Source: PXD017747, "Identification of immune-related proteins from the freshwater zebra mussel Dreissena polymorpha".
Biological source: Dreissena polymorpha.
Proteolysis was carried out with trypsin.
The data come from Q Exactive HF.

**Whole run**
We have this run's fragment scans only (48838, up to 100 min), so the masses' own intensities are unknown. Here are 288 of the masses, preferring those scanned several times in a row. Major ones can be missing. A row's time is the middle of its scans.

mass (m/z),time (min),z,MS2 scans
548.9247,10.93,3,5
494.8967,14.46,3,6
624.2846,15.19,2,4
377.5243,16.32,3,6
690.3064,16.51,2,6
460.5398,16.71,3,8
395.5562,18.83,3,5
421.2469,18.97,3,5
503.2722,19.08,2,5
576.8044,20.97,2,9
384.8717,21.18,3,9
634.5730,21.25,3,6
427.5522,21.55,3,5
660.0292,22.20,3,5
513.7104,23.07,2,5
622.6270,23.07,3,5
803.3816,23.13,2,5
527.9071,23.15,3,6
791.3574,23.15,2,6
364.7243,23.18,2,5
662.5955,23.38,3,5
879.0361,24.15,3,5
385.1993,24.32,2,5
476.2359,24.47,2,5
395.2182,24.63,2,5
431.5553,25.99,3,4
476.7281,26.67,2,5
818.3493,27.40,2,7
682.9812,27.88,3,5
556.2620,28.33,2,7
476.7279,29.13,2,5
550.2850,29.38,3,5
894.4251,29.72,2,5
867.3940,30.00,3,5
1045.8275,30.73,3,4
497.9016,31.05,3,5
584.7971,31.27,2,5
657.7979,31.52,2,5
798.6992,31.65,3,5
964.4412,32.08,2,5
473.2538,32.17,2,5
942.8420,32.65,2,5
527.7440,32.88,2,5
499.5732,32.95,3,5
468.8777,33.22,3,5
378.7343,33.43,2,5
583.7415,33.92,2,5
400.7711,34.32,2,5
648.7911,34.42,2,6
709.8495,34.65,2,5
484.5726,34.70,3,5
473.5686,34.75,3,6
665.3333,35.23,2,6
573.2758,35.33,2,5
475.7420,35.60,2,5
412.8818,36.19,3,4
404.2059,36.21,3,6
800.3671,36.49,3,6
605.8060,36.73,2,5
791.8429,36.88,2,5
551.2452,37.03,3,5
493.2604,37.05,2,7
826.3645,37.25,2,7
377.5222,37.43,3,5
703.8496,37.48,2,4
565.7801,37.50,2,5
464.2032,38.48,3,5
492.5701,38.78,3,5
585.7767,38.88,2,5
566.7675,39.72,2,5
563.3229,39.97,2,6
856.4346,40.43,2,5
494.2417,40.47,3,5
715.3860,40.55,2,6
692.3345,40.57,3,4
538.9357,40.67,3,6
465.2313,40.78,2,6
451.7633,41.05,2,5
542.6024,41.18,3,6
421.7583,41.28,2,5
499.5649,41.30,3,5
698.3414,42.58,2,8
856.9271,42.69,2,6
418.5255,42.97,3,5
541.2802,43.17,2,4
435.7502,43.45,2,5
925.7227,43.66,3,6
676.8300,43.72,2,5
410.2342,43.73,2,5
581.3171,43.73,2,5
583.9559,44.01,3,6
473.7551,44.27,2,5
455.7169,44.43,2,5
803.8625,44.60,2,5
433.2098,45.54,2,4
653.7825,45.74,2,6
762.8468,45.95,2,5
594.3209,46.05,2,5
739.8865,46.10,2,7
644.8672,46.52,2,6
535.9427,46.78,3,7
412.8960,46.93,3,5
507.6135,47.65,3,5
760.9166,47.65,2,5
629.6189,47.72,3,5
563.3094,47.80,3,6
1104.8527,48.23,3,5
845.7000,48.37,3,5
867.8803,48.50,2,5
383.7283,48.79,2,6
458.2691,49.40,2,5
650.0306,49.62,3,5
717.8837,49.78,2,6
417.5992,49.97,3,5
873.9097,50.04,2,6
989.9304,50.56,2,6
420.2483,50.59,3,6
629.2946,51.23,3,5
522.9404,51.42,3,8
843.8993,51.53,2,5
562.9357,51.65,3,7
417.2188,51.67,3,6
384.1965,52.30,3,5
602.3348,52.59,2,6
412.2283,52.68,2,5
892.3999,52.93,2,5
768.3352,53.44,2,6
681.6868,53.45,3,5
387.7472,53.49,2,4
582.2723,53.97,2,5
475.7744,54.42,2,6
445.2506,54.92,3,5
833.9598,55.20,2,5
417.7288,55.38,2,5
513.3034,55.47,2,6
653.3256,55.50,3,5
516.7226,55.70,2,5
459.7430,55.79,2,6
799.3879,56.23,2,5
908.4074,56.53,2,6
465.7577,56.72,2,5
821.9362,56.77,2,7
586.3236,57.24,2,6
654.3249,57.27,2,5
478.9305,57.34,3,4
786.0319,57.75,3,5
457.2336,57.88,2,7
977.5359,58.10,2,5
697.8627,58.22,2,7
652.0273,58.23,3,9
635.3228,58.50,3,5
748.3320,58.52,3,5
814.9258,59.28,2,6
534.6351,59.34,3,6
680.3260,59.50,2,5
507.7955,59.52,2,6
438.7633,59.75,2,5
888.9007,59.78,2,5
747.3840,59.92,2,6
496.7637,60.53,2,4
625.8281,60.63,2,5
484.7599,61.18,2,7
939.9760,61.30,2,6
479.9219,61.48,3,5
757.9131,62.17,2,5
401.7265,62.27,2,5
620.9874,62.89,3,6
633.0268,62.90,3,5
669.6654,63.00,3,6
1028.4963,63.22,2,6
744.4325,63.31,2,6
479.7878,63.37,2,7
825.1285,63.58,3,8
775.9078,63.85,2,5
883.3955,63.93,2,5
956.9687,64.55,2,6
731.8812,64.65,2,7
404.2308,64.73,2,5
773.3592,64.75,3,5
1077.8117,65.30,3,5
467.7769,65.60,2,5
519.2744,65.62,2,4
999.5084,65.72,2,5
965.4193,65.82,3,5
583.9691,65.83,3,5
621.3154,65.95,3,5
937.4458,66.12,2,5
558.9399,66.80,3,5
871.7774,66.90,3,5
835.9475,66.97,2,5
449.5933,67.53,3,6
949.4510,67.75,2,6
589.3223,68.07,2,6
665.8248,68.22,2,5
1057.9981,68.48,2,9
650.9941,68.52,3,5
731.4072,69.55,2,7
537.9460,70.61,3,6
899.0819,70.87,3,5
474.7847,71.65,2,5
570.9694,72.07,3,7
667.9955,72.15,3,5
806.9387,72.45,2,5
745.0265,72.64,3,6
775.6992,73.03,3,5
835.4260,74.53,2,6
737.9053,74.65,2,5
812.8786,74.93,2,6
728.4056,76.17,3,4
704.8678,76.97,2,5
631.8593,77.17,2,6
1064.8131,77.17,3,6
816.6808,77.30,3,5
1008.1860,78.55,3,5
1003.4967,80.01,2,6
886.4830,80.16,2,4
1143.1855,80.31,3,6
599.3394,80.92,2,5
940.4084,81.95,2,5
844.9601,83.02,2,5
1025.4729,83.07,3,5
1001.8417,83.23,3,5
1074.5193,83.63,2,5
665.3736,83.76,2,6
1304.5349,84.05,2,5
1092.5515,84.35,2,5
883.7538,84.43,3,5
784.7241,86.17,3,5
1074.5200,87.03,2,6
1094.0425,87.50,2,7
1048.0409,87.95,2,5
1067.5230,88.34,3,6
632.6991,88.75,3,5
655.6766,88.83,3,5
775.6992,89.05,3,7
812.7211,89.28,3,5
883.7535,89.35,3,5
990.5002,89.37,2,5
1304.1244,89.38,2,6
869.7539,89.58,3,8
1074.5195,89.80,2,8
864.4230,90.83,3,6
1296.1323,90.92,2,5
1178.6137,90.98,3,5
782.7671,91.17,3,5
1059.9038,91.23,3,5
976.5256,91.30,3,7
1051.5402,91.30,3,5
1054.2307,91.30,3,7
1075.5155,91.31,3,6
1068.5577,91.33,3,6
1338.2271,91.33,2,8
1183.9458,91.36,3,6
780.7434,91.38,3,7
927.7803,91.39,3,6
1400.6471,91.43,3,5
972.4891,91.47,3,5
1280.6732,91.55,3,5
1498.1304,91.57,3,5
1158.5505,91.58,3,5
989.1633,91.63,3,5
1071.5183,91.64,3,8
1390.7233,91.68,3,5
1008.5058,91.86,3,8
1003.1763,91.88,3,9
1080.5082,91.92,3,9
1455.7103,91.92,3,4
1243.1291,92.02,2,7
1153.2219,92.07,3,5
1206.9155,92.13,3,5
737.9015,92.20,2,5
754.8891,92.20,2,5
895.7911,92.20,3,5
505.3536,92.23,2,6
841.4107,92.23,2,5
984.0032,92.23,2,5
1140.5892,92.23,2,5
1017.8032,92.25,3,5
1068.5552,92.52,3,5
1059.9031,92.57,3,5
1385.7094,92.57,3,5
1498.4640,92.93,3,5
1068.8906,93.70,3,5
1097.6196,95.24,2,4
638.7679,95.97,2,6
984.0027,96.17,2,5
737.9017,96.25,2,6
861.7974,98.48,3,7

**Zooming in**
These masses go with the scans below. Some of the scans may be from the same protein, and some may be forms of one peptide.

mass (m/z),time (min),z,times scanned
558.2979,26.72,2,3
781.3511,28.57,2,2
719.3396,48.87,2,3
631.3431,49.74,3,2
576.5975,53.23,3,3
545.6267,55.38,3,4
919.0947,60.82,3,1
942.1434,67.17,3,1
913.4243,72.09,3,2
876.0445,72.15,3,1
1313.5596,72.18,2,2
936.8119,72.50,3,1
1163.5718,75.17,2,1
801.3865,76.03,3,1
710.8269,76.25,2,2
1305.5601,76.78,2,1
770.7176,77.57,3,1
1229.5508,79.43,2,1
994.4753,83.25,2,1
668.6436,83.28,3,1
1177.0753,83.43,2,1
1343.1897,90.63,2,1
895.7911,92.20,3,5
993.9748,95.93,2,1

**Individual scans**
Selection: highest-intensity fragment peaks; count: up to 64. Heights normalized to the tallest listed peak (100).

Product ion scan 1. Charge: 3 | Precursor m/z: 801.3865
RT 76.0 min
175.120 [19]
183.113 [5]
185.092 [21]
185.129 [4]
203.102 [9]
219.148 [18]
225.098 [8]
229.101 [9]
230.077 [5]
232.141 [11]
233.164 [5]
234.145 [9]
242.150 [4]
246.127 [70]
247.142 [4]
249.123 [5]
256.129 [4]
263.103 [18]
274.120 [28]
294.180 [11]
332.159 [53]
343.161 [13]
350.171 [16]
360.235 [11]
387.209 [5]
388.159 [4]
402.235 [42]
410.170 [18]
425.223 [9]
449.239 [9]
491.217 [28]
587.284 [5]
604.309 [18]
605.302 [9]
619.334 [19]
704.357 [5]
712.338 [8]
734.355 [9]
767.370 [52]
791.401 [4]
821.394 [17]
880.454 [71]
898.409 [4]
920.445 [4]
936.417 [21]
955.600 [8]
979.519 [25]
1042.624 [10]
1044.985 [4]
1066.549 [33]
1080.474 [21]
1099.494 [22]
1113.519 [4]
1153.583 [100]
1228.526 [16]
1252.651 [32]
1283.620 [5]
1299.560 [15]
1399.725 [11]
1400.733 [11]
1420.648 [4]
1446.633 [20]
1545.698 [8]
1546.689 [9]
Labelled peaks:
| m/z | ion |
|---|---|
| 246.127 | a2 |
| 274.120 | b2 |
| 1099.494 | y9 |
| 936.417 | y8 |
| 1446.633 | y12 |
| 175.120 | y1 |
| 619.334 | y5 |
| 821.394 | y7 |
| 1228.526 | y10 |
| 1299.560 | y11 |
| 343.161 | int. LDN |
| 232.141 | y2 |
| 360.235 | y3 |
| 734.355 | y6 |
| 1546.689 | y13 M+1 |
| 1545.698 | y13 |
| 712.338 | b6-NH3 |
| 387.209 | b3 |
Proposed peptide: C[Carbamidomethyl]LLDNIKVFAEYDSDQMKGR - confident

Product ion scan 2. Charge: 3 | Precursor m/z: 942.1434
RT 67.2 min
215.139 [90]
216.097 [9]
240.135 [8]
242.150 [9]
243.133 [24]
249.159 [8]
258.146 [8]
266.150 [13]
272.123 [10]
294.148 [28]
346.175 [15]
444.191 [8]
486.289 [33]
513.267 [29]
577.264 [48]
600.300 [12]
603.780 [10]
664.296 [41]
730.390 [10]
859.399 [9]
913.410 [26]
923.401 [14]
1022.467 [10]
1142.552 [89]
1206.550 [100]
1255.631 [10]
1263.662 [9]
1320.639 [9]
Labelled peaks:
| m/z | ion |
|---|---|
| 1206.550 | y11 |
| 215.139 | a2 |
| 1142.552 | y11-CH4SO |
| 577.264 | y5 |
| 664.296 | y6 |
| 513.267 | y5-CH4SO |
| 294.148 | y2 |
| 243.133 | b2 |
| 923.401 | y8 |
| 600.300 | y6-CH4SO |
| 603.780 | y11(2+) |
| 1022.467 | y9 |
| 1255.631 | y12-CH4SO |
| 859.399 | y8-CH4SO |
| 216.097 | int. SQ |
| 258.146 | int. EK |
| 444.191 | int. PSVC[Carbamidomethyl] |
| 240.135 | int. EK-H2O |
Proposed peptide: EISQEKKDAIYSILPSVC[Carbamidomethyl]VSPADM[Oxidation]K - fairly confident

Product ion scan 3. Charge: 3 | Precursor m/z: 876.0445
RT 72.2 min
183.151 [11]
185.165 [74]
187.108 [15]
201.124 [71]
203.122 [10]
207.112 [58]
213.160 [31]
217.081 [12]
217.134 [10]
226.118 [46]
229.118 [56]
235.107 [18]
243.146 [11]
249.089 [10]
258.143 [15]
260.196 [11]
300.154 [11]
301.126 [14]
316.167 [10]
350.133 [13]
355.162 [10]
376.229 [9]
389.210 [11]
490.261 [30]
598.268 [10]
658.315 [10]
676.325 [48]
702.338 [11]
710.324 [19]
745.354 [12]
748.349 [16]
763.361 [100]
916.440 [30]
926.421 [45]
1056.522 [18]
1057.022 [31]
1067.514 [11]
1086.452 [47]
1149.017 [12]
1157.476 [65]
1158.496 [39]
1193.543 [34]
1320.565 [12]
Labelled peaks:
| m/z | ion |
|---|---|
| 763.361 | y7 |
| 185.165 | a2 |
| 1157.476 | y10 |
| 207.112 | int. YA-CO |
| 676.325 | y6 |
| 1086.452 | y9 |
| 926.421 | y8 |
| 213.160 | b2 |
| 490.261 | y4 |
| 235.107 | int. YA |
| 748.349 | b7 |
| 258.143 | y2-NH3 |
| 350.133 | int. YAD |
| 745.354 | y7-H2O |
| 1320.565 | y11 |
| 389.210 | y3 |
| 249.089 | int. TM[Oxidation] |
| 658.315 | y6-H2O |
| 376.229 | b3 |
Proposed peptide: VIYADGEYTM[Oxidation]FYAC[Carbamidomethyl]YSGETNQK - confident

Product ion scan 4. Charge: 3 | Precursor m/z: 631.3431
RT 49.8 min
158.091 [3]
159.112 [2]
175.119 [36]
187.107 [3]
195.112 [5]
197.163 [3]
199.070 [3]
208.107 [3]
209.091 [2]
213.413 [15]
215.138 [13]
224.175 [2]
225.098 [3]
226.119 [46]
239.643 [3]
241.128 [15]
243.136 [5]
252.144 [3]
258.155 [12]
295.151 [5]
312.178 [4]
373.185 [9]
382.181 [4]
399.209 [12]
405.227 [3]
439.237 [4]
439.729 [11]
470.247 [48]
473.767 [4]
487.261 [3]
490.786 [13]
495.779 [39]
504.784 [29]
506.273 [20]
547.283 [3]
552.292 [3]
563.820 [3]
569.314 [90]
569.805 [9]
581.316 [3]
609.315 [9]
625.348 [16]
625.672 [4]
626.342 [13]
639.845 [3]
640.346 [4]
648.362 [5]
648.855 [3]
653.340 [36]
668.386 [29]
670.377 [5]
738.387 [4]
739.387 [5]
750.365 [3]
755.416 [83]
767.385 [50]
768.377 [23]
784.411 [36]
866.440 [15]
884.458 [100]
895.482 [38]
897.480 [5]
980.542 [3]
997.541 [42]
Labelled peaks:
| m/z | ion |
|---|---|
| 884.458 | y8 |
| 569.314 | y5 |
| 755.416 | y7 |
| 767.385 | b6 |
| 470.247 | y4 |
| 997.541 | y9 |
| 495.779 | b8-H2O(2+) |
| 895.482 | b7 |
| 653.340 | b5 |
| 175.119 | y1 |
| 668.386 | y6 |
| 504.784 | b8(2+) |
| 506.273 | b4 |
| 625.348 | a5 |
| 866.440 | y8-H2O |
| 241.128 | b2-NH3 |
| 215.138 | int. LE-CO |
| 399.209 | y3 |
| 258.155 | b2 |
| 439.729 | b7-NH3(2+) |
| 295.151 | y2-NH3 |
| 739.387 | a6 |
| 243.136 | int. LE |
| 738.387 | y7-NH3 |
| 439.237 | b7-H2O(2+) |
| 312.178 | y2 |
| 382.181 | y3-NH3 |
| 625.672 | parent-NH3(3+) |
| 225.098 | int. SH |
| 187.107 | int. SV |
| 552.292 | y5-NH3 |
| 158.091 | y1-NH3 |
| 405.227 | b3 |
| 159.112 | int. SV-CO |
Proposed peptide: TRFTFNKLESVVASHR - confident

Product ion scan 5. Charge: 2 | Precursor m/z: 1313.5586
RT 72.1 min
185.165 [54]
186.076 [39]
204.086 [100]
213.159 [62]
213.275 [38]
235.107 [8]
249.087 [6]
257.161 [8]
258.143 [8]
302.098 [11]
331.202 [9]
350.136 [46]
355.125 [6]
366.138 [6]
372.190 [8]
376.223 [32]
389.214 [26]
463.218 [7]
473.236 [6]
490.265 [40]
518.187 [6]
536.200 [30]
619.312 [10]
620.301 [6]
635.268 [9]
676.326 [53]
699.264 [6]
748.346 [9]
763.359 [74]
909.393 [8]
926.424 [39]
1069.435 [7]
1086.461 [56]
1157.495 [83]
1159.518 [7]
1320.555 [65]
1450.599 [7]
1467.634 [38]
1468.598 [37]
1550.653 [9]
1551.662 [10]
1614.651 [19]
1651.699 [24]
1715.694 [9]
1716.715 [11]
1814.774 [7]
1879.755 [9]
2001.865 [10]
Same neutral mass as scan 3, at another charge and at about the same time. Recurring here: that scan's y3, y4, y6, y7, y8, y9, y10 and y11.
Labelled peaks:
| m/z | ion |
|---|---|
| 1157.495 | y10 |
| 763.359 | y7 |
| 1320.555 | y11 |
| 213.159 | b2 |
| 1086.461 | y9 |
| 185.165 | a2 |
| 676.326 | y6 |
| 350.136 | int. YAD |
| 490.265 | y4 |
| 926.424 | y8 |
| 1467.634 | y12 |
| 376.223 | b3 |
| 389.214 | y3 |
| 1651.699 | y14-CH4SO |
| 1614.651 | y13 |
| 302.098 | int. DGE |
| 619.312 | b6 |
| 1551.662 | y13-CH4SO M+1 |
| 748.346 | b7 |
| 1550.653 | y13-CH4SO |
| 1715.694 | y14 |
| 909.393 | y8-NH3 |
| 257.161 | y2-H2O |
| 235.107 | int. YA |
| 258.143 | y2-NH3 |
| 372.190 | y3-NH3 |
| 1159.518 | b10 |
| 1814.774 | y15-CH4SO |
| 1450.599 | y12-NH3 |
| 463.218 | int. IYAD |
| 1069.435 | y9-NH3 |
| 473.236 | y4-NH3 |
Proposed peptide: VIYADGEYTM[Oxidation]FYAC[Carbamidomethyl]YSGETNQK - confident

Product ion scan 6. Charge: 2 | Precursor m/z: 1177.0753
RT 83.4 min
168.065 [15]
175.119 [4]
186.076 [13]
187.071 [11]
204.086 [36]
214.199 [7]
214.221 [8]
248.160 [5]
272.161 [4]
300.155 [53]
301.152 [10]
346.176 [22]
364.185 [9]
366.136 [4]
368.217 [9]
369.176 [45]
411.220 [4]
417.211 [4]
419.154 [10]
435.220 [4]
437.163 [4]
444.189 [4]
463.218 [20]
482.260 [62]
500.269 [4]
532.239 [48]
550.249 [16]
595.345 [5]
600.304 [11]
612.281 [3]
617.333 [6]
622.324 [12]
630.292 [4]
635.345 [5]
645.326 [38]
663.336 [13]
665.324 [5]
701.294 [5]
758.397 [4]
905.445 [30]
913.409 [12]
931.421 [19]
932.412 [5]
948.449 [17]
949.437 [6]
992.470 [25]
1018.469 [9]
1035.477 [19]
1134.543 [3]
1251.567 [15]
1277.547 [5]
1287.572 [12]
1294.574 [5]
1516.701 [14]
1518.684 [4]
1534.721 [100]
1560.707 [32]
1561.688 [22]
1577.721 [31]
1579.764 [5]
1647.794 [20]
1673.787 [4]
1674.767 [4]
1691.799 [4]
Labelled peaks:
| m/z | ion |
|---|---|
| 300.155 | b3 |
| 532.239 | b5-H2O |
| 645.326 | b6-H2O |
| 1560.707 | y14-NH3 |
| 1577.721 | y14 |
| 346.176 | int. IYS-H2O |
| 463.218 | b4 |
| 931.421 | y8-NH3 |
| 1035.477 | y9 |
| 948.449 | y8 |
| 550.249 | b5 |
| 663.336 | b6 |
| 187.071 | b2 |
| 364.185 | int. IYS |
| 1277.547 | y11-NH3 |
| 248.160 | y2 |
| 665.324 | y5 |
| 701.294 | int. PADMK[Carbamyl]D |
| 1294.574 | y11 |
| 630.292 | int. PSVC[Carbamidomethyl]VS |
| 444.189 | int. PSVC[Carbamidomethyl] |
| 272.161 | a3 |
| 1673.787 | y15-NH3 |
| 435.220 | a4 |
| 1134.543 | y10 |
Proposed peptide: DAIYSILPSVC[Carbamidomethyl]VSPADMK[Carbamyl]DTK - leaning; else DAIYSILPSVC[Carbamidomethyl]VSPADMKDTK[Carbamyl] - doubtful
Positional isomers that this scan does not fully resolve.

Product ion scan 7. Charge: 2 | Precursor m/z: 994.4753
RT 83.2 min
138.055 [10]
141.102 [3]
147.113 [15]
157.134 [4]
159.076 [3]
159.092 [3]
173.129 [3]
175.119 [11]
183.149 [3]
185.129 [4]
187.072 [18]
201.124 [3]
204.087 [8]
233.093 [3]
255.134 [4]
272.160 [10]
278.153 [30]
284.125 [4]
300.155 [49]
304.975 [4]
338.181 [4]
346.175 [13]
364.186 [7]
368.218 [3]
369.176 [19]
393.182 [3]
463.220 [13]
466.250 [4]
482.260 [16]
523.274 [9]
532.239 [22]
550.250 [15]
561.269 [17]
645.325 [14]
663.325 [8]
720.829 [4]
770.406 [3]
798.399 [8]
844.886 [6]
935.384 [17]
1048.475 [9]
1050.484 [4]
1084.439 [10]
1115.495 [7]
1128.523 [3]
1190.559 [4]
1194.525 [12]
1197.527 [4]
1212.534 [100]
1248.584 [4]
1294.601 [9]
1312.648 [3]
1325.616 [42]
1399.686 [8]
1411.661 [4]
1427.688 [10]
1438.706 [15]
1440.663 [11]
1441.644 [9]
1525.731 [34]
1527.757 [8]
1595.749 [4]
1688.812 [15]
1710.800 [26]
Labelled peaks: no assignments
Proposed peptide: not identified

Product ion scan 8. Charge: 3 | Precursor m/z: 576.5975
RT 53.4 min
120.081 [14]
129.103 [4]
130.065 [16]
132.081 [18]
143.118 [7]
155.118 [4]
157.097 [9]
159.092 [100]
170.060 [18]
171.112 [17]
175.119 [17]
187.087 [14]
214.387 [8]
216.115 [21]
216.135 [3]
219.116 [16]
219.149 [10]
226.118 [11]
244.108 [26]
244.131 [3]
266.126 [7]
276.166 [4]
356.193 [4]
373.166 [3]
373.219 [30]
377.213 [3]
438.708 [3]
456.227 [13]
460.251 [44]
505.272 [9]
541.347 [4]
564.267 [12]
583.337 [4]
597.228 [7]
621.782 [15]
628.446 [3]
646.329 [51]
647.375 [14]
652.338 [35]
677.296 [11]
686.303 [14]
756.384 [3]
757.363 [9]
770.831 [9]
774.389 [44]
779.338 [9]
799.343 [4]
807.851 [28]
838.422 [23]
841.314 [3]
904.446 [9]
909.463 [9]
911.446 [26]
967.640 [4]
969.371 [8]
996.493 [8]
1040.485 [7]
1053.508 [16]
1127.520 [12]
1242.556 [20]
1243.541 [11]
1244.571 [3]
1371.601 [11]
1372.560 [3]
Labelled peaks:
| m/z | ion |
|---|---|
| 159.092 | imm(W) |
| 646.329 | y5 |
| 774.389 | y6 |
| 460.251 | y4 |
| 373.219 | y3 |
| 807.851 | y13(2+) |
| 911.446 | y7 |
| 244.108 | int. GW |
| 216.115 | int. GW-CO |
| 1242.556 | y10 |
| 171.112 | b2 |
| 175.119 | y1 |
| 621.782 | y10(2+) |
| 686.303 | y11(2+) |
| 456.227 | y7(2+) |
| 1127.520 | y9 |
| 564.267 | y9(2+) |
| 1371.601 | y11 |
| 677.296 | y11-H2O(2+) |
| 779.338 | y12(2+) |
| 770.831 | y12-NH3(2+) |
| 757.363 | y6-NH3 |
| 266.126 | int. HQ |
| 1040.485 | y8 |
| 143.118 | a2 |
| 276.166 | y2 |
| 799.343 | y13-NH3(2+) |
| 356.193 | y3-NH3 |
| 756.384 | y6-H2O |
Proposed peptide: IGWEDSEHQWSPTR - confident

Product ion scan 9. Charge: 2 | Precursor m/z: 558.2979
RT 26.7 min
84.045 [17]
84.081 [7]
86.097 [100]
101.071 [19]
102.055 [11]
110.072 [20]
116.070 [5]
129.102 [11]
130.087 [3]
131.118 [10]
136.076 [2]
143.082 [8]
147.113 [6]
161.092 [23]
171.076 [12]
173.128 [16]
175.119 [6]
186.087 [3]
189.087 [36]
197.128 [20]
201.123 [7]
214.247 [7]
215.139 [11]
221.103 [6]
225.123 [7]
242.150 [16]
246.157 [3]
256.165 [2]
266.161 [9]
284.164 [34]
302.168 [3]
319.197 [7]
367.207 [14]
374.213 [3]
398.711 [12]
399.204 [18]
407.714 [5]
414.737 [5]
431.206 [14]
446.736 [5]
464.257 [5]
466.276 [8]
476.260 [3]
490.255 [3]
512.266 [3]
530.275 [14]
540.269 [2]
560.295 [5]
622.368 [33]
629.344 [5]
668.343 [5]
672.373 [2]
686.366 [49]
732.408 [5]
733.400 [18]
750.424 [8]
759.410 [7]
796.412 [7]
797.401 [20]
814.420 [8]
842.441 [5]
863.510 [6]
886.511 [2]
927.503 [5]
Labelled peaks:
| m/z | ion |
|---|---|
| 86.097 | imm(L/I) |
| 686.366 | y6 |
| 189.087 | b2 |
| 284.164 | b3-H2O |
| 622.368 | y6-CH4SO |
| 161.092 | a2 |
| 110.072 | imm(H) |
| 797.401 | y7-NH3 |
| 101.071 | imm(Q) |
| 399.204 | y7-NH3(2+) |
| 84.045 | imm(Q-NH3) |
| 242.150 | int. LQ |
| 173.128 | int. SL-CO |
| 431.206 | y3 |
| 367.207 | y3-CH4SO |
| 530.275 | y4 |
| 171.076 | b2-H2O |
| 129.102 | y1-H2O |
| 266.161 | y2-H2O |
| 466.276 | y4-CH4SO |
| 814.420 | y7 |
| 750.424 | y7-CH4SO |
| 201.123 | int. SL |
| 84.081 | imm(K-NH3) |
| 863.510 | y8-CH4SO |
| 147.113 | y1 |
| 407.714 | y7(2+) |
| 464.257 | y8(2+) |
| 629.344 | y5 |
| 927.503 | y8 |
| 130.087 | y1-NH3 |
| 512.266 | y4-H2O |
| 186.087 | int. QG |
| 302.168 | b3 |
| 256.165 | int. GVV |
Proposed peptide: TSLQGVVM[Oxidation]HK - confident

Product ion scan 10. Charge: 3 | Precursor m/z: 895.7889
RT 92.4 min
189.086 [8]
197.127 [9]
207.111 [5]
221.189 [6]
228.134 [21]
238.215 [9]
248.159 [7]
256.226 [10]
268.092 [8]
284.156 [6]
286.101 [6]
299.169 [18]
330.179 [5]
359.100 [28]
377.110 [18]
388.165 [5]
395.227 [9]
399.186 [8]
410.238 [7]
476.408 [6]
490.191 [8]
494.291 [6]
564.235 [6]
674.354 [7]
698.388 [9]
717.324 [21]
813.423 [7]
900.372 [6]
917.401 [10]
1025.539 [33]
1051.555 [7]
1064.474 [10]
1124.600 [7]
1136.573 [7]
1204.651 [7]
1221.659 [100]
Labelled peaks:
| m/z | ion |
|---|---|
| 1221.659 | y12 |
| 1025.539 | y10 |
| 359.100 | b3-H2O |
| 717.324 | b6 |
| 228.134 | int. IN |
| 377.110 | b3 |
| 299.169 | int. NIA |
| 1064.474 | b9 |
| 917.401 | b8 |
| 395.227 | y3 |
| 197.127 | int. VP |
| 698.388 | y6 |
| 189.086 | a2 |
| 490.191 | b4 |
| 248.159 | y2 |
| 1124.600 | y11 |
| 1204.651 | y12-NH3 |
| 410.238 | int. PVGGV |
| 900.372 | b8-NH3 |
| 494.291 | y4 |
| 388.165 | int. C[Carbamidomethyl]IN |
Proposed peptide: DTC[Carbamidomethyl]INIAEFVTTVPVGGVNGFVFTK - confident

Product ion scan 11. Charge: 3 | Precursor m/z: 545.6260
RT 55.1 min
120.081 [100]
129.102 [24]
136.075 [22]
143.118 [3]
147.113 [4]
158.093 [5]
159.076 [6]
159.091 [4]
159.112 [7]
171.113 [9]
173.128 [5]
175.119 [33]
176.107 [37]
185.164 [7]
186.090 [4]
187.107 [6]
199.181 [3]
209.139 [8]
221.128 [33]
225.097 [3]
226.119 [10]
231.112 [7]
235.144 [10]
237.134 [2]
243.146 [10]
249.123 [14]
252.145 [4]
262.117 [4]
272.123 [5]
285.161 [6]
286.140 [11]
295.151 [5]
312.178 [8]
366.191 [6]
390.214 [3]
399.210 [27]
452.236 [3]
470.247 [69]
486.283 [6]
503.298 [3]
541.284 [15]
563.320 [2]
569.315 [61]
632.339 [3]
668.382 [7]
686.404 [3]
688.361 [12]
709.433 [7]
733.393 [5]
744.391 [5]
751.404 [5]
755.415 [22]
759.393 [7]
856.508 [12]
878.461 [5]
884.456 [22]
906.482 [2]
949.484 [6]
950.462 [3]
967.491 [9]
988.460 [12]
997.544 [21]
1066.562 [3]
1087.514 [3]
Relative to scan 4, the neutral mass is about 257.15 Da lighter. Recurring here: that scan's y2, y3, y4, y5, y6, y7, y8 and y9. Shifted by that mass: scan 4's b4 to 249.123 (b2 here).
Labelled peaks:
| m/z | ion |
|---|---|
| 120.081 | imm(F) |
| 470.247 | y4 |
| 569.315 | y5 |
| 175.119 | y1 |
| 221.128 | a2 |
| 399.210 | y3 |
| 755.415 | y7 |
| 884.456 | y8 |
| 997.544 | y9 |
| 249.123 | b2 |
| 243.146 | int. NK |
| 967.491 | b8 |
| 312.178 | y2 |
| 668.382 | y6 |
| 231.112 | b2-H2O |
| 159.112 | int. SV-CO |
| 187.107 | int. SV |
| 285.161 | y5(2+) |
| 159.076 | int. AS |
| 949.484 | b8-H2O |
| 295.151 | y2-NH3 |
| 733.393 | b6-H2O |
| 751.404 | b6 |
| 158.093 | y1-NH3 |
| 262.117 | int. FN |
| 950.462 | b8-NH3 |
| 503.298 | int. FNKL |
| 390.214 | int. FNK |
| 452.236 | y4-H2O |
| 1066.562 | b9 |
| 225.097 | int. SH |
| 563.320 | y10(2+) |
Proposed peptide: FTFNKLESVVASHR - confident
Apparently also in the isolation window: LGDVYVNDAFGTAHR (3+), giving b2 171.113, b3 286.140, y5 541.284, y7 759.393, y9 988.460

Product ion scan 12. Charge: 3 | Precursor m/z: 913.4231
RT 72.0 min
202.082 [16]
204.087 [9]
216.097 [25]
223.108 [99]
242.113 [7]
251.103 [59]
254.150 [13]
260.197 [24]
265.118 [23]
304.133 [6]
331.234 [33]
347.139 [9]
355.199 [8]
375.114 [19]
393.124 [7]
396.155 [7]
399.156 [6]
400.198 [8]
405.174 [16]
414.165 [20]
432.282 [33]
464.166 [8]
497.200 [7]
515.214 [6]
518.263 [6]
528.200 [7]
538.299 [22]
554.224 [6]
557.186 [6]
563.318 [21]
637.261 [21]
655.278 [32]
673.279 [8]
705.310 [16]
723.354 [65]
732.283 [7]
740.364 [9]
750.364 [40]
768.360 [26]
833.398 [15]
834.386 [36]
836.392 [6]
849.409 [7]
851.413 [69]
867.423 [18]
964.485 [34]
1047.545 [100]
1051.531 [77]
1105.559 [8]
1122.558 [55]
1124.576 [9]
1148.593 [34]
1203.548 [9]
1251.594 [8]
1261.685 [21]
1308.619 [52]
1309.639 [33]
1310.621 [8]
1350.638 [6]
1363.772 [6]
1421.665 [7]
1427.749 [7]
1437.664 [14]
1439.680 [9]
Labelled peaks:
| m/z | ion |
|---|---|
| 223.108 | a2 |
| 1051.531 | y9 |
| 851.413 | y7 |
| 723.354 | y6 |
| 251.103 | b2 |
| 1122.558 | y10 |
| 1308.619 | y12 |
| 834.386 | y7-NH3 |
| 964.485 | y8 |
| 432.282 | y4 |
| 331.234 | y3 |
| 655.278 | b6-H2O |
| 768.360 | b7-H2O |
| 260.197 | y2 |
| 265.118 | int. YT |
| 563.318 | y5 |
| 414.165 | b3 |
| 375.114 | int. C[Carbamidomethyl]MT-H2O |
| 867.423 | b8-H2O |
| 202.082 | int. NS |
| 833.398 | y7-H2O |
| 1437.664 | y13 |
| 1251.594 | y11 |
| 673.279 | b6 |
| 1105.559 | y10-NH3 |
| 464.166 | int. C[Carbamidomethyl]MTA |
| 497.200 | b4-H2O |
| 396.155 | b3-H2O |
| 393.124 | int. C[Carbamidomethyl]MT |
| 515.214 | b4 |
| 554.224 | b5-H2O |
| 304.133 | int. MTA |
Proposed peptide: SYYTGTIVNSNTEGEASIQC[Carbamidomethyl]MTAIK - confident
Apparently also in the isolation window: TNMAM[Oxidation]LTPSIPDYTVR (2+), giving b2 216.097, b3 347.139, y4 538.299, y9 1047.545, y10 1148.593, y11 1261.685

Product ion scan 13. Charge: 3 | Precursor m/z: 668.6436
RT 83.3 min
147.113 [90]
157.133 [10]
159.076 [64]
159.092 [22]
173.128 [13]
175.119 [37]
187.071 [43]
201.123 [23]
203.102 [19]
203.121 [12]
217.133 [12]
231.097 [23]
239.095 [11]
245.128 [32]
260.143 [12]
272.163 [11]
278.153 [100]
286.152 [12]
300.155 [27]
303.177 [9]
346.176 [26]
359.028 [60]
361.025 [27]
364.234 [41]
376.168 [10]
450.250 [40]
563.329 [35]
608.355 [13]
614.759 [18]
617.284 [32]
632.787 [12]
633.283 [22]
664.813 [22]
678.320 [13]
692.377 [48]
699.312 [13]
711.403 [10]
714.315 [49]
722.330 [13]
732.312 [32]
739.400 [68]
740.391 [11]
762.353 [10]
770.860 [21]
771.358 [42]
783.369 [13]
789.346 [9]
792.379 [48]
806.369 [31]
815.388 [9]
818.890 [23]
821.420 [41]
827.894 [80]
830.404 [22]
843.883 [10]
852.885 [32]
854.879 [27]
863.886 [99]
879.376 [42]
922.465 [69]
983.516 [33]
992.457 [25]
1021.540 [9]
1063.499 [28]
Labelled peaks:
| m/z | ion |
|---|---|
| 278.153 | y2 |
| 147.113 | y1 |
| 159.076 | a2 |
| 187.071 | b2 |
| 771.358 | y14(2+) |
| 852.885 | y15(2+) |
| 300.155 | b3 |
| 614.759 | y11(2+) |
| 260.143 | y2-H2O |
| 272.163 | a3 |
| 843.883 | y15-H2O(2+) |
| 762.353 | y14-H2O(2+) |
Proposed peptide: DAIYSILPSVC[Carbamidomethyl]VSPADMK and a calcium ion in place of two protons (+37.947 Da), position not fixed by the fragments - doubtful

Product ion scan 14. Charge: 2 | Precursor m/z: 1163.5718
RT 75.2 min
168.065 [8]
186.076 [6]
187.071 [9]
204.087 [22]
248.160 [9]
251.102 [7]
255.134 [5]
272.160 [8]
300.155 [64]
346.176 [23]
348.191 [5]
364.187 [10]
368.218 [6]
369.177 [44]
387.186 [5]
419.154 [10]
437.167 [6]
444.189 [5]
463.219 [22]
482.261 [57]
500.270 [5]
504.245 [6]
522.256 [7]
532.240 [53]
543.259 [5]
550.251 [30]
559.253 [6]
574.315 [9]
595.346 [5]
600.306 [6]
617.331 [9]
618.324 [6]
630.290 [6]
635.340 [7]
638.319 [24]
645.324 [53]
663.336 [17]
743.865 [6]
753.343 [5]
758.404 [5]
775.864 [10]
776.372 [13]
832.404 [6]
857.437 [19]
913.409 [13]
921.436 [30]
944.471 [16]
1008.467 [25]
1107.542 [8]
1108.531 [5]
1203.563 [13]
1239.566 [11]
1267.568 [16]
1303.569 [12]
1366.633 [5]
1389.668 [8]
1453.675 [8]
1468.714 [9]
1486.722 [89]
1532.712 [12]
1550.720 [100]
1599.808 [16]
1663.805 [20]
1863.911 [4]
Labelled peaks:
| m/z | ion |
|---|---|
| 1550.720 | y14 |
| 1486.722 | y14-CH4SO |
| 300.155 | b3 |
| 645.324 | b6-H2O |
| 532.240 | b5-H2O |
| 921.436 | y8 |
| 550.251 | b5 |
| 1008.467 | y9 |
| 638.319 | y5 |
| 346.176 | int. IYS-H2O |
| 463.219 | b4 |
| 1663.805 | y15 |
| 857.437 | y8-CH4SO |
| 663.336 | b6 |
| 1599.808 | y15-CH4SO |
| 1267.568 | y11 |
| 944.471 | y9-CH4SO |
| 1203.563 | y11-CH4SO |
| 776.372 | y14(2+) M+1 |
| 1532.712 | y14-H2O |
| 775.864 | y14(2+) |
| 364.187 | int. IYS |
| 248.160 | y2 |
| 187.071 | b2 |
| 1389.668 | y13-CH4SO |
| 272.160 | a3 |
| 1107.542 | y10 |
| 1453.675 | y13 |
| 251.102 | int. YS |
| 522.256 | a5 |
| 635.340 | a6 |
| 832.404 | y15(2+) |
| 630.290 | int. PSVC[Carbamidomethyl]VS |
| 743.865 | y14-CH4SO(2+) |
| 559.253 | int. PADM[Oxidation]K |
| 543.259 | int. PSVC[Carbamidomethyl]V |
| 1366.633 | y12 |
| 758.404 | b7-H2O |
| 348.191 | int. AIY |
| 753.343 | y6 |
| 444.189 | int. PSVC[Carbamidomethyl] |
| 1863.911 | y17 |
Proposed peptide: DAIYSILPSVC[Carbamidomethyl]VSPADM[Oxidation]KDTK - confident

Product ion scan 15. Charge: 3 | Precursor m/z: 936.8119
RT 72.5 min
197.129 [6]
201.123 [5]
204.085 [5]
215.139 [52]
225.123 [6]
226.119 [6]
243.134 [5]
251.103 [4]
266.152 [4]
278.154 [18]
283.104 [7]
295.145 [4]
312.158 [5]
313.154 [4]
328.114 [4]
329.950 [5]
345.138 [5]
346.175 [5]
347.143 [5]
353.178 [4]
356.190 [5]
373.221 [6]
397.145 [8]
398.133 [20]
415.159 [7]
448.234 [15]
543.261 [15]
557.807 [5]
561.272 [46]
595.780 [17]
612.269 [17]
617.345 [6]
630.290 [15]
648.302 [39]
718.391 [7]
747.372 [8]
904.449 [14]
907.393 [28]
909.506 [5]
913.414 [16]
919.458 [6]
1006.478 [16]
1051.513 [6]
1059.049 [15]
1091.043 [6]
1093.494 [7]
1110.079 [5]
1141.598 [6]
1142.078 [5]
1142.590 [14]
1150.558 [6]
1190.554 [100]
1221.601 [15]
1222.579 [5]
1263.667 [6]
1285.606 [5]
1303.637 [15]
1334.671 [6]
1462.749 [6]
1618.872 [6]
Compared with scan 2, this peptide measures about 15.99 Da lighter. Recurring here: that scan's b2. Shifted by that mass: that scan's y2 to 278.154, y5 to 561.272, y6 to 648.302, y8 to 907.393, y9 to 1006.478.
Labelled peaks:
| m/z | ion |
|---|---|
| 1190.554 | y11 |
| 215.139 | a2 |
| 561.272 | y5 |
| 648.302 | y6 |
| 907.393 | y8 |
| 278.154 | y2 |
| 595.780 | y11(2+) |
| 1006.478 | y9 |
| 543.261 | y5-H2O |
| 630.290 | y6-H2O |
| 1303.637 | y12 |
| 1142.590 | b10 |
| 747.372 | y7 |
| 1093.494 | y10 |
| 225.123 | b2-H2O |
| 1618.872 | b14 |
| 312.158 | b3-H2O |
| 1285.606 | y12-H2O |
| 345.138 | int. SQE |
| 201.123 | int. IS |
| 243.134 | b2 |
| 251.103 | int. YS |
Proposed peptide: EISQEKKDAIYSILPSVC[Carbamidomethyl]VSPADMK - fairly confident
Apparently also in the isolation window: QGNDITPQSVKDKLSM[Oxidation]FGETPFPTR (3+), giving y3 373.221, b4 415.159, y6 718.391, y8 904.449

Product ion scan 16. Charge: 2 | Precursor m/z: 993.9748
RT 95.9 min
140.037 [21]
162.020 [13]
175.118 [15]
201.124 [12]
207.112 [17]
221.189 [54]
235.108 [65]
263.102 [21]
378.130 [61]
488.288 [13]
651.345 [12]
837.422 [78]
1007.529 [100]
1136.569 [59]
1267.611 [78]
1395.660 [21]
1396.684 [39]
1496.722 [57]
Labelled peaks:
| m/z | ion |
|---|---|
| 1007.529 | y8 |
| 837.422 | y6 |
| 1267.611 | y10 |
| 235.108 | a2 |
| 378.130 | b3 |
| 1136.569 | y9 |
| 1496.722 | y12 |
| 263.102 | b2 |
| 1395.660 | y11 |
| 175.118 | y1 |
| 488.288 | y4 |
| 651.345 | y5 |
Proposed peptide: DFDLTQMEGIWYEIAR - fairly confident

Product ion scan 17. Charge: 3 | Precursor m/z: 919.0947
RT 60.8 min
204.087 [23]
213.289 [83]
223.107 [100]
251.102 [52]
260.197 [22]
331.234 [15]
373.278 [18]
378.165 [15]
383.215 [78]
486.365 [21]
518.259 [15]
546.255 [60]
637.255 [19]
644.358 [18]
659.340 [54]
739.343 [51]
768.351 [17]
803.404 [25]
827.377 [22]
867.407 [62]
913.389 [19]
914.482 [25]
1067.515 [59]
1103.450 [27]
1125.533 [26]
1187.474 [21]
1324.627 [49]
Labelled peaks:
| m/z | ion |
|---|---|
| 223.107 | a2 |
| 867.407 | y7 |
| 1067.515 | y9 |
| 251.102 | b2 |
| 739.343 | y6 |
| 1324.627 | y12 |
| 803.404 | y7-CH4SO |
| 260.197 | y2 |
| 768.351 | b7-H2O |
| 331.234 | y3 |
Proposed peptide: SYYTGTIVNSNTEGEASIQC[Carbamidomethyl]M[Oxidation]TAIK via the M+1 peak - fairly confident

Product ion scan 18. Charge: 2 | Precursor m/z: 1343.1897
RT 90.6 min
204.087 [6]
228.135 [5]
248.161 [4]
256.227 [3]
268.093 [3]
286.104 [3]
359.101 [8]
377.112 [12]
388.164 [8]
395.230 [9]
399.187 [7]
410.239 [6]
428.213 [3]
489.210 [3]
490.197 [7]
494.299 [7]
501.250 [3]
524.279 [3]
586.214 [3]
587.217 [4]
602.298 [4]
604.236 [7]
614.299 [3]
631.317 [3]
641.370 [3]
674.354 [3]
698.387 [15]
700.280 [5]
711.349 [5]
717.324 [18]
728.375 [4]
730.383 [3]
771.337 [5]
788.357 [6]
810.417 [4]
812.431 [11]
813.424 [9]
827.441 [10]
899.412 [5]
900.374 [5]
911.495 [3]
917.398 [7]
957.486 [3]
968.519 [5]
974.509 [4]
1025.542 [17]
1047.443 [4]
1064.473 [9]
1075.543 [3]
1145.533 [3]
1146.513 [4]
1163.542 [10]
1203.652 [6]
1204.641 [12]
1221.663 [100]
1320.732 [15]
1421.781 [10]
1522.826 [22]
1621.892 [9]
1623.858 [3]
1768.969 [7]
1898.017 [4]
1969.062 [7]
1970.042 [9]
The same neutral mass as scan 10, in a different charge state, but 2 min earlier. The peaks in common include that scan's b8, b9, y2, y3, y4, y6, y10 and y12.
Labelled peaks:
| m/z | ion |
|---|---|
| 1221.663 | y12 |
| 1522.826 | y15 |
| 717.324 | b6 |
| 1025.542 | y10 |
| 1320.732 | y13 |
| 698.387 | y6 |
| 377.112 | b3 |
| 1204.641 | y12-NH3 |
| 812.431 | y7 |
| 1163.542 | b10 |
| 1421.781 | y14 |
| 1064.473 | b9 |
| 395.230 | y3 |
| 1621.892 | y16 |
| 359.101 | b3-H2O |
| 388.164 | int. C[Carbamidomethyl]IN |
| 604.236 | b5 |
| 1768.969 | y17 |
| 490.197 | b4 |
| 494.299 | y4 |
| 917.398 | b8 |
| 1969.062 | y19 |
| 1203.652 | y12-H2O |
| 410.239 | int. PVGGV |
| 788.357 | b7 |
| 968.519 | y9 |
| 228.135 | int. IN |
| 900.374 | b8-NH3 |
| 771.337 | b7-NH3 |
| 587.217 | b5-NH3 |
| 1146.513 | b10-NH3 |
| 248.161 | y2 |
| 1047.443 | b9-NH3 |
| 1898.017 | y18 |
| 641.370 | y5 |
| 489.210 | int. TC[Carbamidomethyl]IN |
| 501.250 | int. C[Carbamidomethyl]INI |
| 911.495 | y8 |
| 1145.533 | b10-H2O |
| 428.213 | int. NIAE |
Proposed peptide: DTC[Carbamidomethyl]INIAEFVTTVPVGGVNGFVFTK - confident

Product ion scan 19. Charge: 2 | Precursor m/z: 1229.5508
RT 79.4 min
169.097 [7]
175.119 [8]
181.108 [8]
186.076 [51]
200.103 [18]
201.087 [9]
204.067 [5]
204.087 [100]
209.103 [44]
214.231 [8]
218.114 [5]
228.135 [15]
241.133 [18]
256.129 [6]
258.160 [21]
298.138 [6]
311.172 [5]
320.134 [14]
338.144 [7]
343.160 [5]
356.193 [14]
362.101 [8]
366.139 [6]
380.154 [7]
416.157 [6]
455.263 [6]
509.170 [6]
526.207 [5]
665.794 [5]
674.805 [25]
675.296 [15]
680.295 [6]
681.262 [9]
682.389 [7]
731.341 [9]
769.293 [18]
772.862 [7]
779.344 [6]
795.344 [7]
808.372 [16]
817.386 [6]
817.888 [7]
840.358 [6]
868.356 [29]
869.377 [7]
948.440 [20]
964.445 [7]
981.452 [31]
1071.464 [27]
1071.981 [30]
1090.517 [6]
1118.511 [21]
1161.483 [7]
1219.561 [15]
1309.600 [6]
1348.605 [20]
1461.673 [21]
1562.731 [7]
Labelled peaks:
| m/z | ion |
|---|---|
| 209.103 | b2 |
| 981.452 | b9 |
| 868.356 | b8 |
| 1071.464 | b19(2+) |
| 674.805 | b12(2+) |
| 1118.511 | b10 |
| 1461.673 | b13 |
| 1348.605 | b12 |
| 948.440 | b17(2+) |
| 769.293 | b7 |
| 200.103 | y2-H2O |
| 808.372 | b15-H2O(2+) |
| 1219.561 | b11 |
| 228.135 | int. VQ |
| 320.134 | b3-H2O |
| 731.341 | b13(2+) |
| 201.087 | y2-NH3 |
| 181.108 | a2 |
| 362.101 | int. DMD |
| 817.888 | b15(2+) M+1 |
| 338.144 | b3 |
| 772.862 | b14-H2O(2+) |
| 1562.731 | b14 |
| 817.386 | b15(2+) |
| 1090.517 | a10 |
| 509.170 | int. FDMD |
| 665.794 | b12-H2O(2+) |
| 218.114 | y2 |
| 526.207 | b5 |
| 343.160 | int. NEV |
Proposed peptide: HAEGMNEVIHTEITAFDMDVQA - confident

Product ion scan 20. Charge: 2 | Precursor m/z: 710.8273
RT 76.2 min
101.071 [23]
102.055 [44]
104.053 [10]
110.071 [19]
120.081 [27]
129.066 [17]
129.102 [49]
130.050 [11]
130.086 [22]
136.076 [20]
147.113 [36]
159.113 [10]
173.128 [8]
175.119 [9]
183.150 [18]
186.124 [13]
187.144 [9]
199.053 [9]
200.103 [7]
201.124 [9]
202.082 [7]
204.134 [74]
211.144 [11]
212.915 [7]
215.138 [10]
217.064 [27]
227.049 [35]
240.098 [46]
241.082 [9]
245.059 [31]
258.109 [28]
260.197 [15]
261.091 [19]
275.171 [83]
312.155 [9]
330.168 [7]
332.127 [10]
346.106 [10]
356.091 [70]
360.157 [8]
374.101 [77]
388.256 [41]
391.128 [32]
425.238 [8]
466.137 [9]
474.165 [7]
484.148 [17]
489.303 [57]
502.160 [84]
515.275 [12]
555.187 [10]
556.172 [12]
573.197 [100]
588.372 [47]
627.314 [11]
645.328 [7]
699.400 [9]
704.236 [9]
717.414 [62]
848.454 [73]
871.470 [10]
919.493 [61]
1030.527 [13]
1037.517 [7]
Labelled peaks:
| m/z | ion |
|---|---|
| 573.197 | b5 |
| 502.160 | b4 |
| 275.171 | y3 |
| 374.101 | b3 |
| 204.134 | y2 |
| 848.454 | y8 |
| 356.091 | b3-H2O |
| 717.414 | y7 |
| 919.493 | y9 |
| 489.303 | y5 |
| 129.102 | y1-H2O |
| 588.372 | y6 |
| 240.098 | int. EQ-H2O |
| 102.055 | imm(E) |
| 388.256 | y4 |
| 147.113 | y1 |
| 227.049 | b2-H2O |
| 245.059 | b2 |
| 258.109 | int. EQ |
| 217.064 | a2 |
| 101.071 | imm(Q) |
| 130.086 | y1-NH3 |
| 261.091 | int. ME |
| 129.066 | int. AG |
| 484.148 | b4-H2O |
| 1030.527 | y10-NH3 |
| 186.124 | y2-H2O |
| 556.172 | b5-NH3 |
| 515.275 | y10-H2O(2+) |
| 215.138 | int. TL |
| 555.187 | b5-H2O |
| 346.106 | a3 |
| 104.053 | imm(M) |
| 332.127 | int. AME |
| 201.124 | int. VT |
| 699.400 | y7-H2O |
| 312.155 | int. EVT-H2O |
| 704.236 | b6 |
| 187.144 | int. TL-CO |
| 173.128 | int. VT-CO |
| 360.157 | int. MEV |
| 330.168 | int. EVT |
| 200.103 | int. QA |
| 474.165 | a4 |
Proposed peptide: C[Pyro-carbamidomethyl]TEQAMEVTLAGK - leaning

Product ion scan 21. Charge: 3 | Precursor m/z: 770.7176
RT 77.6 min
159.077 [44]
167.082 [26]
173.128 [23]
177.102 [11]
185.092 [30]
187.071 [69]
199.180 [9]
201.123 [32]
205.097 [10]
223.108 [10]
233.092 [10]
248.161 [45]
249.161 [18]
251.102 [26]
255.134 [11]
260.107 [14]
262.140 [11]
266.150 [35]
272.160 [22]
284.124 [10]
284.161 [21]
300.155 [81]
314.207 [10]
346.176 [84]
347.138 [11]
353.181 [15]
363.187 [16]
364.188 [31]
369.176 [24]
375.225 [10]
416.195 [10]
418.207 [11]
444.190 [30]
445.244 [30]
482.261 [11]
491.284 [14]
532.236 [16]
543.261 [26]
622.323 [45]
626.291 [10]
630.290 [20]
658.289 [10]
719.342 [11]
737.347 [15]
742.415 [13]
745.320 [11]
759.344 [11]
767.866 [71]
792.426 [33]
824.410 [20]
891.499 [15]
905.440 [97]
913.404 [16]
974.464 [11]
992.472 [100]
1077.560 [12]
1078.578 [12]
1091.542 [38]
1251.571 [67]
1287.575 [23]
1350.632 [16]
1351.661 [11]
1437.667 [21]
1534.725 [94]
Relative to scan 14, the neutral mass is about 16.00 Da lighter. The peaks in common include that scan's b2, b3 and y2. Moved by the same mass: that scan's y5 to 622.323, y6 to 737.347, y8 to 905.440, y9 to 992.472, y10 to 1091.542.
Labelled peaks:
| m/z | ion |
|---|---|
| 992.472 | y9 |
| 905.440 | y8 |
| 1534.725 | y14 |
| 346.176 | int. IYS-H2O |
| 300.155 | b3 |
| 767.866 | y14(2+) |
| 187.071 | b2 |
| 1251.571 | y11 |
| 248.161 | y2 |
| 622.323 | y5 |
| 159.077 | a2 |
| 1091.542 | y10 |
| 266.150 | int. PSV-H2O |
| 201.123 | int. SI |
| 364.188 | int. IYS |
| 185.092 | int. PS |
| 444.190 | int. PSVC[Carbamidomethyl] |
| 543.261 | int. PSVC[Carbamidomethyl]V |
| 251.102 | int. YS |
| 167.082 | int. PS-H2O |
| 369.176 | y6(2+) |
| 173.128 | int. SI-CO |
| 272.160 | a3 |
| 1437.667 | y13 |
| 284.161 | int. PSV |
| 630.290 | int. PSVC[Carbamidomethyl]VS |
| 824.410 | y15(2+) |
| 1350.632 | y12 |
| 532.236 | b5-H2O |
| 363.187 | y3 |
| 737.347 | y6 |
| 491.284 | y4 |
| 260.107 | int. VC[Carbamidomethyl] |
| 347.138 | int. SVC[Carbamidomethyl] |
| 719.342 | y13(2+) |
| 233.092 | int. YS-H2O |
| 223.108 | int. YS-CO |
| 284.124 | int. PAD |
| 658.289 | int. PADMKD |
| 626.291 | y11(2+) |
| 314.207 | int. SIL |
Proposed peptide: DAIYSILPSVC[Carbamidomethyl]VSPADMKDTK - confident

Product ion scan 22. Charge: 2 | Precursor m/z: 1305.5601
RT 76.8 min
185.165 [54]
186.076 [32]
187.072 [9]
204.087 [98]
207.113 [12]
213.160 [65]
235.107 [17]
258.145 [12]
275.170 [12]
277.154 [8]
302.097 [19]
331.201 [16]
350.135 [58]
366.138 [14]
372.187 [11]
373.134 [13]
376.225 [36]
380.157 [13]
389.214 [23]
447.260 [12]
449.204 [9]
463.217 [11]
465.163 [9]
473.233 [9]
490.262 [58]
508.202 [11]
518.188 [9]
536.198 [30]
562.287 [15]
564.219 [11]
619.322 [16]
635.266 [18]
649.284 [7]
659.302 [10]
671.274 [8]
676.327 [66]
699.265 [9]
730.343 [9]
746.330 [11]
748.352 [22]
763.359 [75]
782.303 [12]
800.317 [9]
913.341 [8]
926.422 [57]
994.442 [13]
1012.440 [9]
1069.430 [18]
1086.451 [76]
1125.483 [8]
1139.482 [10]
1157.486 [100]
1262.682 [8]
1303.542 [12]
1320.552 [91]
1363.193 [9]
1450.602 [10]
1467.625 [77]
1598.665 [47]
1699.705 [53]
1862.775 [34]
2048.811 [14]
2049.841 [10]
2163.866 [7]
Against scan 5, this peptide measures about 16.00 Da lighter. Recurring here: scan 5's y4, y6, y7, y8, y9, y10, y11 and y12. Shifted by that mass: that scan's y13 to 1598.665, y14 to 1699.705.
Labelled peaks:
| m/z | ion |
|---|---|
| 1157.486 | y10 |
| 1320.552 | y11 |
| 1467.625 | y12 |
| 1086.451 | y9 |
| 763.359 | y7 |
| 676.327 | y6 |
| 213.160 | b2 |
| 350.135 | int. YAD |
| 490.262 | y4 |
| 926.422 | y8 |
| 185.165 | a2 |
| 1699.705 | y14 |
| 1598.665 | y13 |
| 376.225 | b3 |
| 1862.775 | y15 |
| 389.214 | y3 |
| 748.352 | b7 |
| 302.097 | int. DGE |
| 1069.430 | y9-NH3 |
| 235.107 | int. YA |
| 562.287 | b5 |
| 373.134 | int. ADGE |
| 207.113 | int. YA-CO |
| 447.260 | b4 |
| 258.145 | y2-NH3 |
| 275.170 | y2 |
| 463.217 | int. IYAD |
| 746.330 | y7-NH3 |
| 372.187 | y3-NH3 |
| 659.302 | y6-NH3 |
| 1139.482 | y10-H2O |
| 1450.602 | y12-NH3 |
| 473.233 | y4-NH3 |
| 465.163 | int. DGEY |
| 730.343 | b7-H2O |
| 187.072 | int. AD |
| 277.154 | int. IY |
| 1125.483 | b10-H2O |
| 2163.866 | y18 |
Proposed peptide: VIYADGEYTMFYAC[Carbamidomethyl]YSGETNQK - confident

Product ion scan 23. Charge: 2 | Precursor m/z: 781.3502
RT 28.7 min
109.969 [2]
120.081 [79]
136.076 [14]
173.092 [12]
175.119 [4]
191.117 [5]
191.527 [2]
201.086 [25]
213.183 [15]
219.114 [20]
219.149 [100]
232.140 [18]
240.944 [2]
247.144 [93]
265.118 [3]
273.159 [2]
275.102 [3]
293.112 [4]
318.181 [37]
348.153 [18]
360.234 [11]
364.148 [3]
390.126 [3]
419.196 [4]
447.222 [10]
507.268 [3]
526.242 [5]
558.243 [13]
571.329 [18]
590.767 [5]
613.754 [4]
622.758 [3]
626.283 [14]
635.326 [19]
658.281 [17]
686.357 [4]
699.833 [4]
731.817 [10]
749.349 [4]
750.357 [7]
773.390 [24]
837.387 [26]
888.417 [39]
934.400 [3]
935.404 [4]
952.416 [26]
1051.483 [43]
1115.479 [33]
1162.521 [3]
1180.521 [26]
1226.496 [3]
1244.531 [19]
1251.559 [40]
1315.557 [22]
Relative to scan 1, the neutral mass is about 840.45 Da lighter. Shared peaks include that scan's y1, y2 and y3.
Labelled peaks:
| m/z | ion |
|---|---|
| 219.149 | a2 |
| 247.144 | b2 |
| 120.081 | imm(F) |
| 1051.483 | y9-CH4SO |
| 1251.559 | y11-CH4SO |
| 888.417 | y8-CH4SO |
| 318.181 | b3 |
| 1115.479 | y9 |
| 1180.521 | y10-CH4SO |
| 837.387 | y7 |
| 952.416 | y8 |
| 201.086 | int. AE |
| 773.390 | y7-CH4SO |
| 1315.557 | y11 |
| 219.114 | int. FA |
| 1244.531 | y10 |
| 635.326 | y5 |
| 232.140 | y2 |
| 348.153 | int. FAE |
| 571.329 | y5-CH4SO |
| 658.281 | y11(2+) |
| 626.283 | y11-CH4SO(2+) |
| 136.076 | imm(Y) |
| 558.243 | y9(2+) |
| 173.092 | int. AE-CO |
| 360.234 | y3 |
| 731.817 | y12(2+) |
| 447.222 | b4 |
| 750.357 | y6 |
| 590.767 | y10-CH4SO(2+) |
| 526.242 | y9-CH4SO(2+) |
| 191.117 | int. FA-CO |
| 686.357 | y6-CH4SO |
| 293.112 | int. EY |
| 175.119 | y1 |
| 419.196 | y7(2+) |
| 749.349 | parent-CH4SO(2+) |
| 613.754 | y10-H2O(2+) |
| 265.118 | int. EY-CO |
| 364.148 | int. AEY |
| 622.758 | y10(2+) |
| 275.102 | int. EY-H2O |
| 1226.496 | y10-H2O |
| 934.400 | y8-H2O |
| 507.268 | y4 |
Proposed peptide: VFAEYDSDQM[Oxidation]KGR - confident

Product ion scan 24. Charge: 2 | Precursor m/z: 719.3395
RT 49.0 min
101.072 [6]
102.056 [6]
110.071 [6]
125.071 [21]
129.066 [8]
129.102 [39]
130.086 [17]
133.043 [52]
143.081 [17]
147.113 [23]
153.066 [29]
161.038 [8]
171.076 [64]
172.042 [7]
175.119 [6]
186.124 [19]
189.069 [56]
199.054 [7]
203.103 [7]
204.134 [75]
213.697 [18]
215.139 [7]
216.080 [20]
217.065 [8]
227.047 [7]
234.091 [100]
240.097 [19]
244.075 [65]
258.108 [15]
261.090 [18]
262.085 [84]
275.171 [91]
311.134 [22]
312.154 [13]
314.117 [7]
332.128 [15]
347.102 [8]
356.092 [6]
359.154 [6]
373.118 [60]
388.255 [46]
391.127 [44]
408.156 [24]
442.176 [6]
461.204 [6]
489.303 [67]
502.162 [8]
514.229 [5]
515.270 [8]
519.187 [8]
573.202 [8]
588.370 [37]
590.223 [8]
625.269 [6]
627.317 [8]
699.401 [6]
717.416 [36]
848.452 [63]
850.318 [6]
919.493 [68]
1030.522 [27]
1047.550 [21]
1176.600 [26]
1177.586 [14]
Labelled peaks:
| m/z | ion |
|---|---|
| 234.091 | a2 |
| 275.171 | y3 |
| 262.085 | b2 |
| 204.134 | y2 |
| 919.493 | y9 |
| 489.303 | y5 |
| 244.075 | b2-H2O |
| 848.452 | y8 |
| 373.118 | b3-H2O |
| 133.043 | a1 |
| 388.255 | y4 |
| 391.127 | b3 |
| 129.102 | y1-H2O |
| 588.370 | y6 |
| 717.416 | y7 |
| 1030.522 | y10-NH3 |
| 1176.600 | y11 |
| 147.113 | y1 |
| 1047.550 | y10 |
| 186.124 | y2-H2O |
| 240.097 | int. EQ-H2O |
| 261.090 | int. ME |
| 130.086 | y1-NH3 |
| 258.108 | int. EQ |
| 332.128 | int. AME |
| 519.187 | b4 |
| 129.066 | int. AG |
| 515.270 | y10-H2O(2+) |
| 573.202 | b5-NH3 |
| 590.223 | b5 |
| 502.162 | b4-NH3 |
| 215.139 | int. TL |
| 314.117 | int. AME-H2O |
| 699.401 | y7-H2O |
| 101.072 | imm(Q) |
| 359.154 | int. TEQ |
| 102.056 | imm(E) |
| 461.204 | int. MEVT |
Proposed peptide: C[Carbamidomethyl]TEQAMEVTLAGK - confident

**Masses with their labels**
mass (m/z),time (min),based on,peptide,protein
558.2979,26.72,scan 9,TSLQGVVM[Oxidation]HK,Uncharacterized protein (A0A9D4J1D9)
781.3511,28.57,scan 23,VFAEYDSDQM[Oxidation]KGR,Uncharacterized protein (A0A9D4J1D9)
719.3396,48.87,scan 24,C[Carbamidomethyl]TEQAMEVTLAGK,Uncharacterized protein (A0A9D4J1D9)
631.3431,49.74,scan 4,TRFTFNKLESVVASHR,Uncharacterized protein (A0A9D4J1D9)
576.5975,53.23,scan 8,IGWEDSEHQWSPTR,Uncharacterized protein (A0A9D4J1D9)
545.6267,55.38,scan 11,FTFNKLESVVASHR,Uncharacterized protein (A0A9D4J1D9)
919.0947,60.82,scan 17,SYYTGTIVNSNTEGEASIQC[Carbamidomethyl]M[Oxidation]TAIK via the M+1 peak,Uncharacterized protein (A0A9D4J1D9)
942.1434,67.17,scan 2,EISQEKKDAIYSILPSVC[Carbamidomethyl]VSPADM[Oxidation]K,Uncharacterized protein (A0A9D4J1D9)
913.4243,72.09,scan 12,SYYTGTIVNSNTEGEASIQC[Carbamidomethyl]MTAIK,Uncharacterized protein (A0A9D4J1D9)
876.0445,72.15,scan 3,VIYADGEYTM[Oxidation]FYAC[Carbamidomethyl]YSGETNQK,Uncharacterized protein (A0A9D4J1D9)
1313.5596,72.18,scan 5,VIYADGEYTM[Oxidation]FYAC[Carbamidomethyl]YSGETNQK,Uncharacterized protein (A0A9D4J1D9)
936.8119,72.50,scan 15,EISQEKKDAIYSILPSVC[Carbamidomethyl]VSPADMK,Uncharacterized protein (A0A9D4J1D9)
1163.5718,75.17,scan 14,DAIYSILPSVC[Carbamidomethyl]VSPADM[Oxidation]KDTK,Uncharacterized protein (A0A9D4J1D9)
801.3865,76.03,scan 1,C[Carbamidomethyl]LLDNIKVFAEYDSDQMKGR,Uncharacterized protein (A0A9D4J1D9)
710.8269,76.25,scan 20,C[Pyro-carbamidomethyl]TEQAMEVTLAGK (uncertain),"Uncharacterized protein (A0A9D4J1D9), if the peptide is right"
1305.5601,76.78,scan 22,VIYADGEYTMFYAC[Carbamidomethyl]YSGETNQK,Uncharacterized protein (A0A9D4J1D9)
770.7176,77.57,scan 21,DAIYSILPSVC[Carbamidomethyl]VSPADMKDTK,Uncharacterized protein (A0A9D4J1D9)
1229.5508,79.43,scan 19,HAEGMNEVIHTEITAFDMDVQA,Uncharacterized protein (A0A9D4J1D9)
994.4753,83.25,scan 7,not assigned,-
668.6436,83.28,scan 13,DAIYSILPSVC[Carbamidomethyl]VSPADMK with a calcium ion in place of two protons (+37.947 Da); the site is not settled (only a guess),"Uncharacterized protein (A0A9D4J1D9), if the peptide is right"
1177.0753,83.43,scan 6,DAIYSILPSVC[Carbamidomethyl]VSPADMK[Carbamyl]DTK (uncertain),"Uncharacterized protein (A0A9D4J1D9), if the peptide is right"
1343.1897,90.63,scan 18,DTC[Carbamidomethyl]INIAEFVTTVPVGGVNGFVFTK,Uncharacterized protein (A0A9D4J1D9)
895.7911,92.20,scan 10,DTC[Carbamidomethyl]INIAEFVTTVPVGGVNGFVFTK,Uncharacterized protein (A0A9D4J1D9)
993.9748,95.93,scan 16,DFDLTQMEGIWYEIAR,Uncharacterized protein (A0A9D4J1D9)

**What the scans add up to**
- Scans 1, 2, 3, 4, 5, 8, 9, 10, 11, 12, 14, 15, 16, 17, 18, 19, 21, 22, 23 and 24: 14 peptides of Uncharacterized protein (DPMN_145644, A0A9D4J1D9). These scans cover residues 263-294, 304-328, 347-395, 398-425, 445-464, 477-508 and 533-557 of its 667 residues. Scans 6, 13 and 20 may belong here too.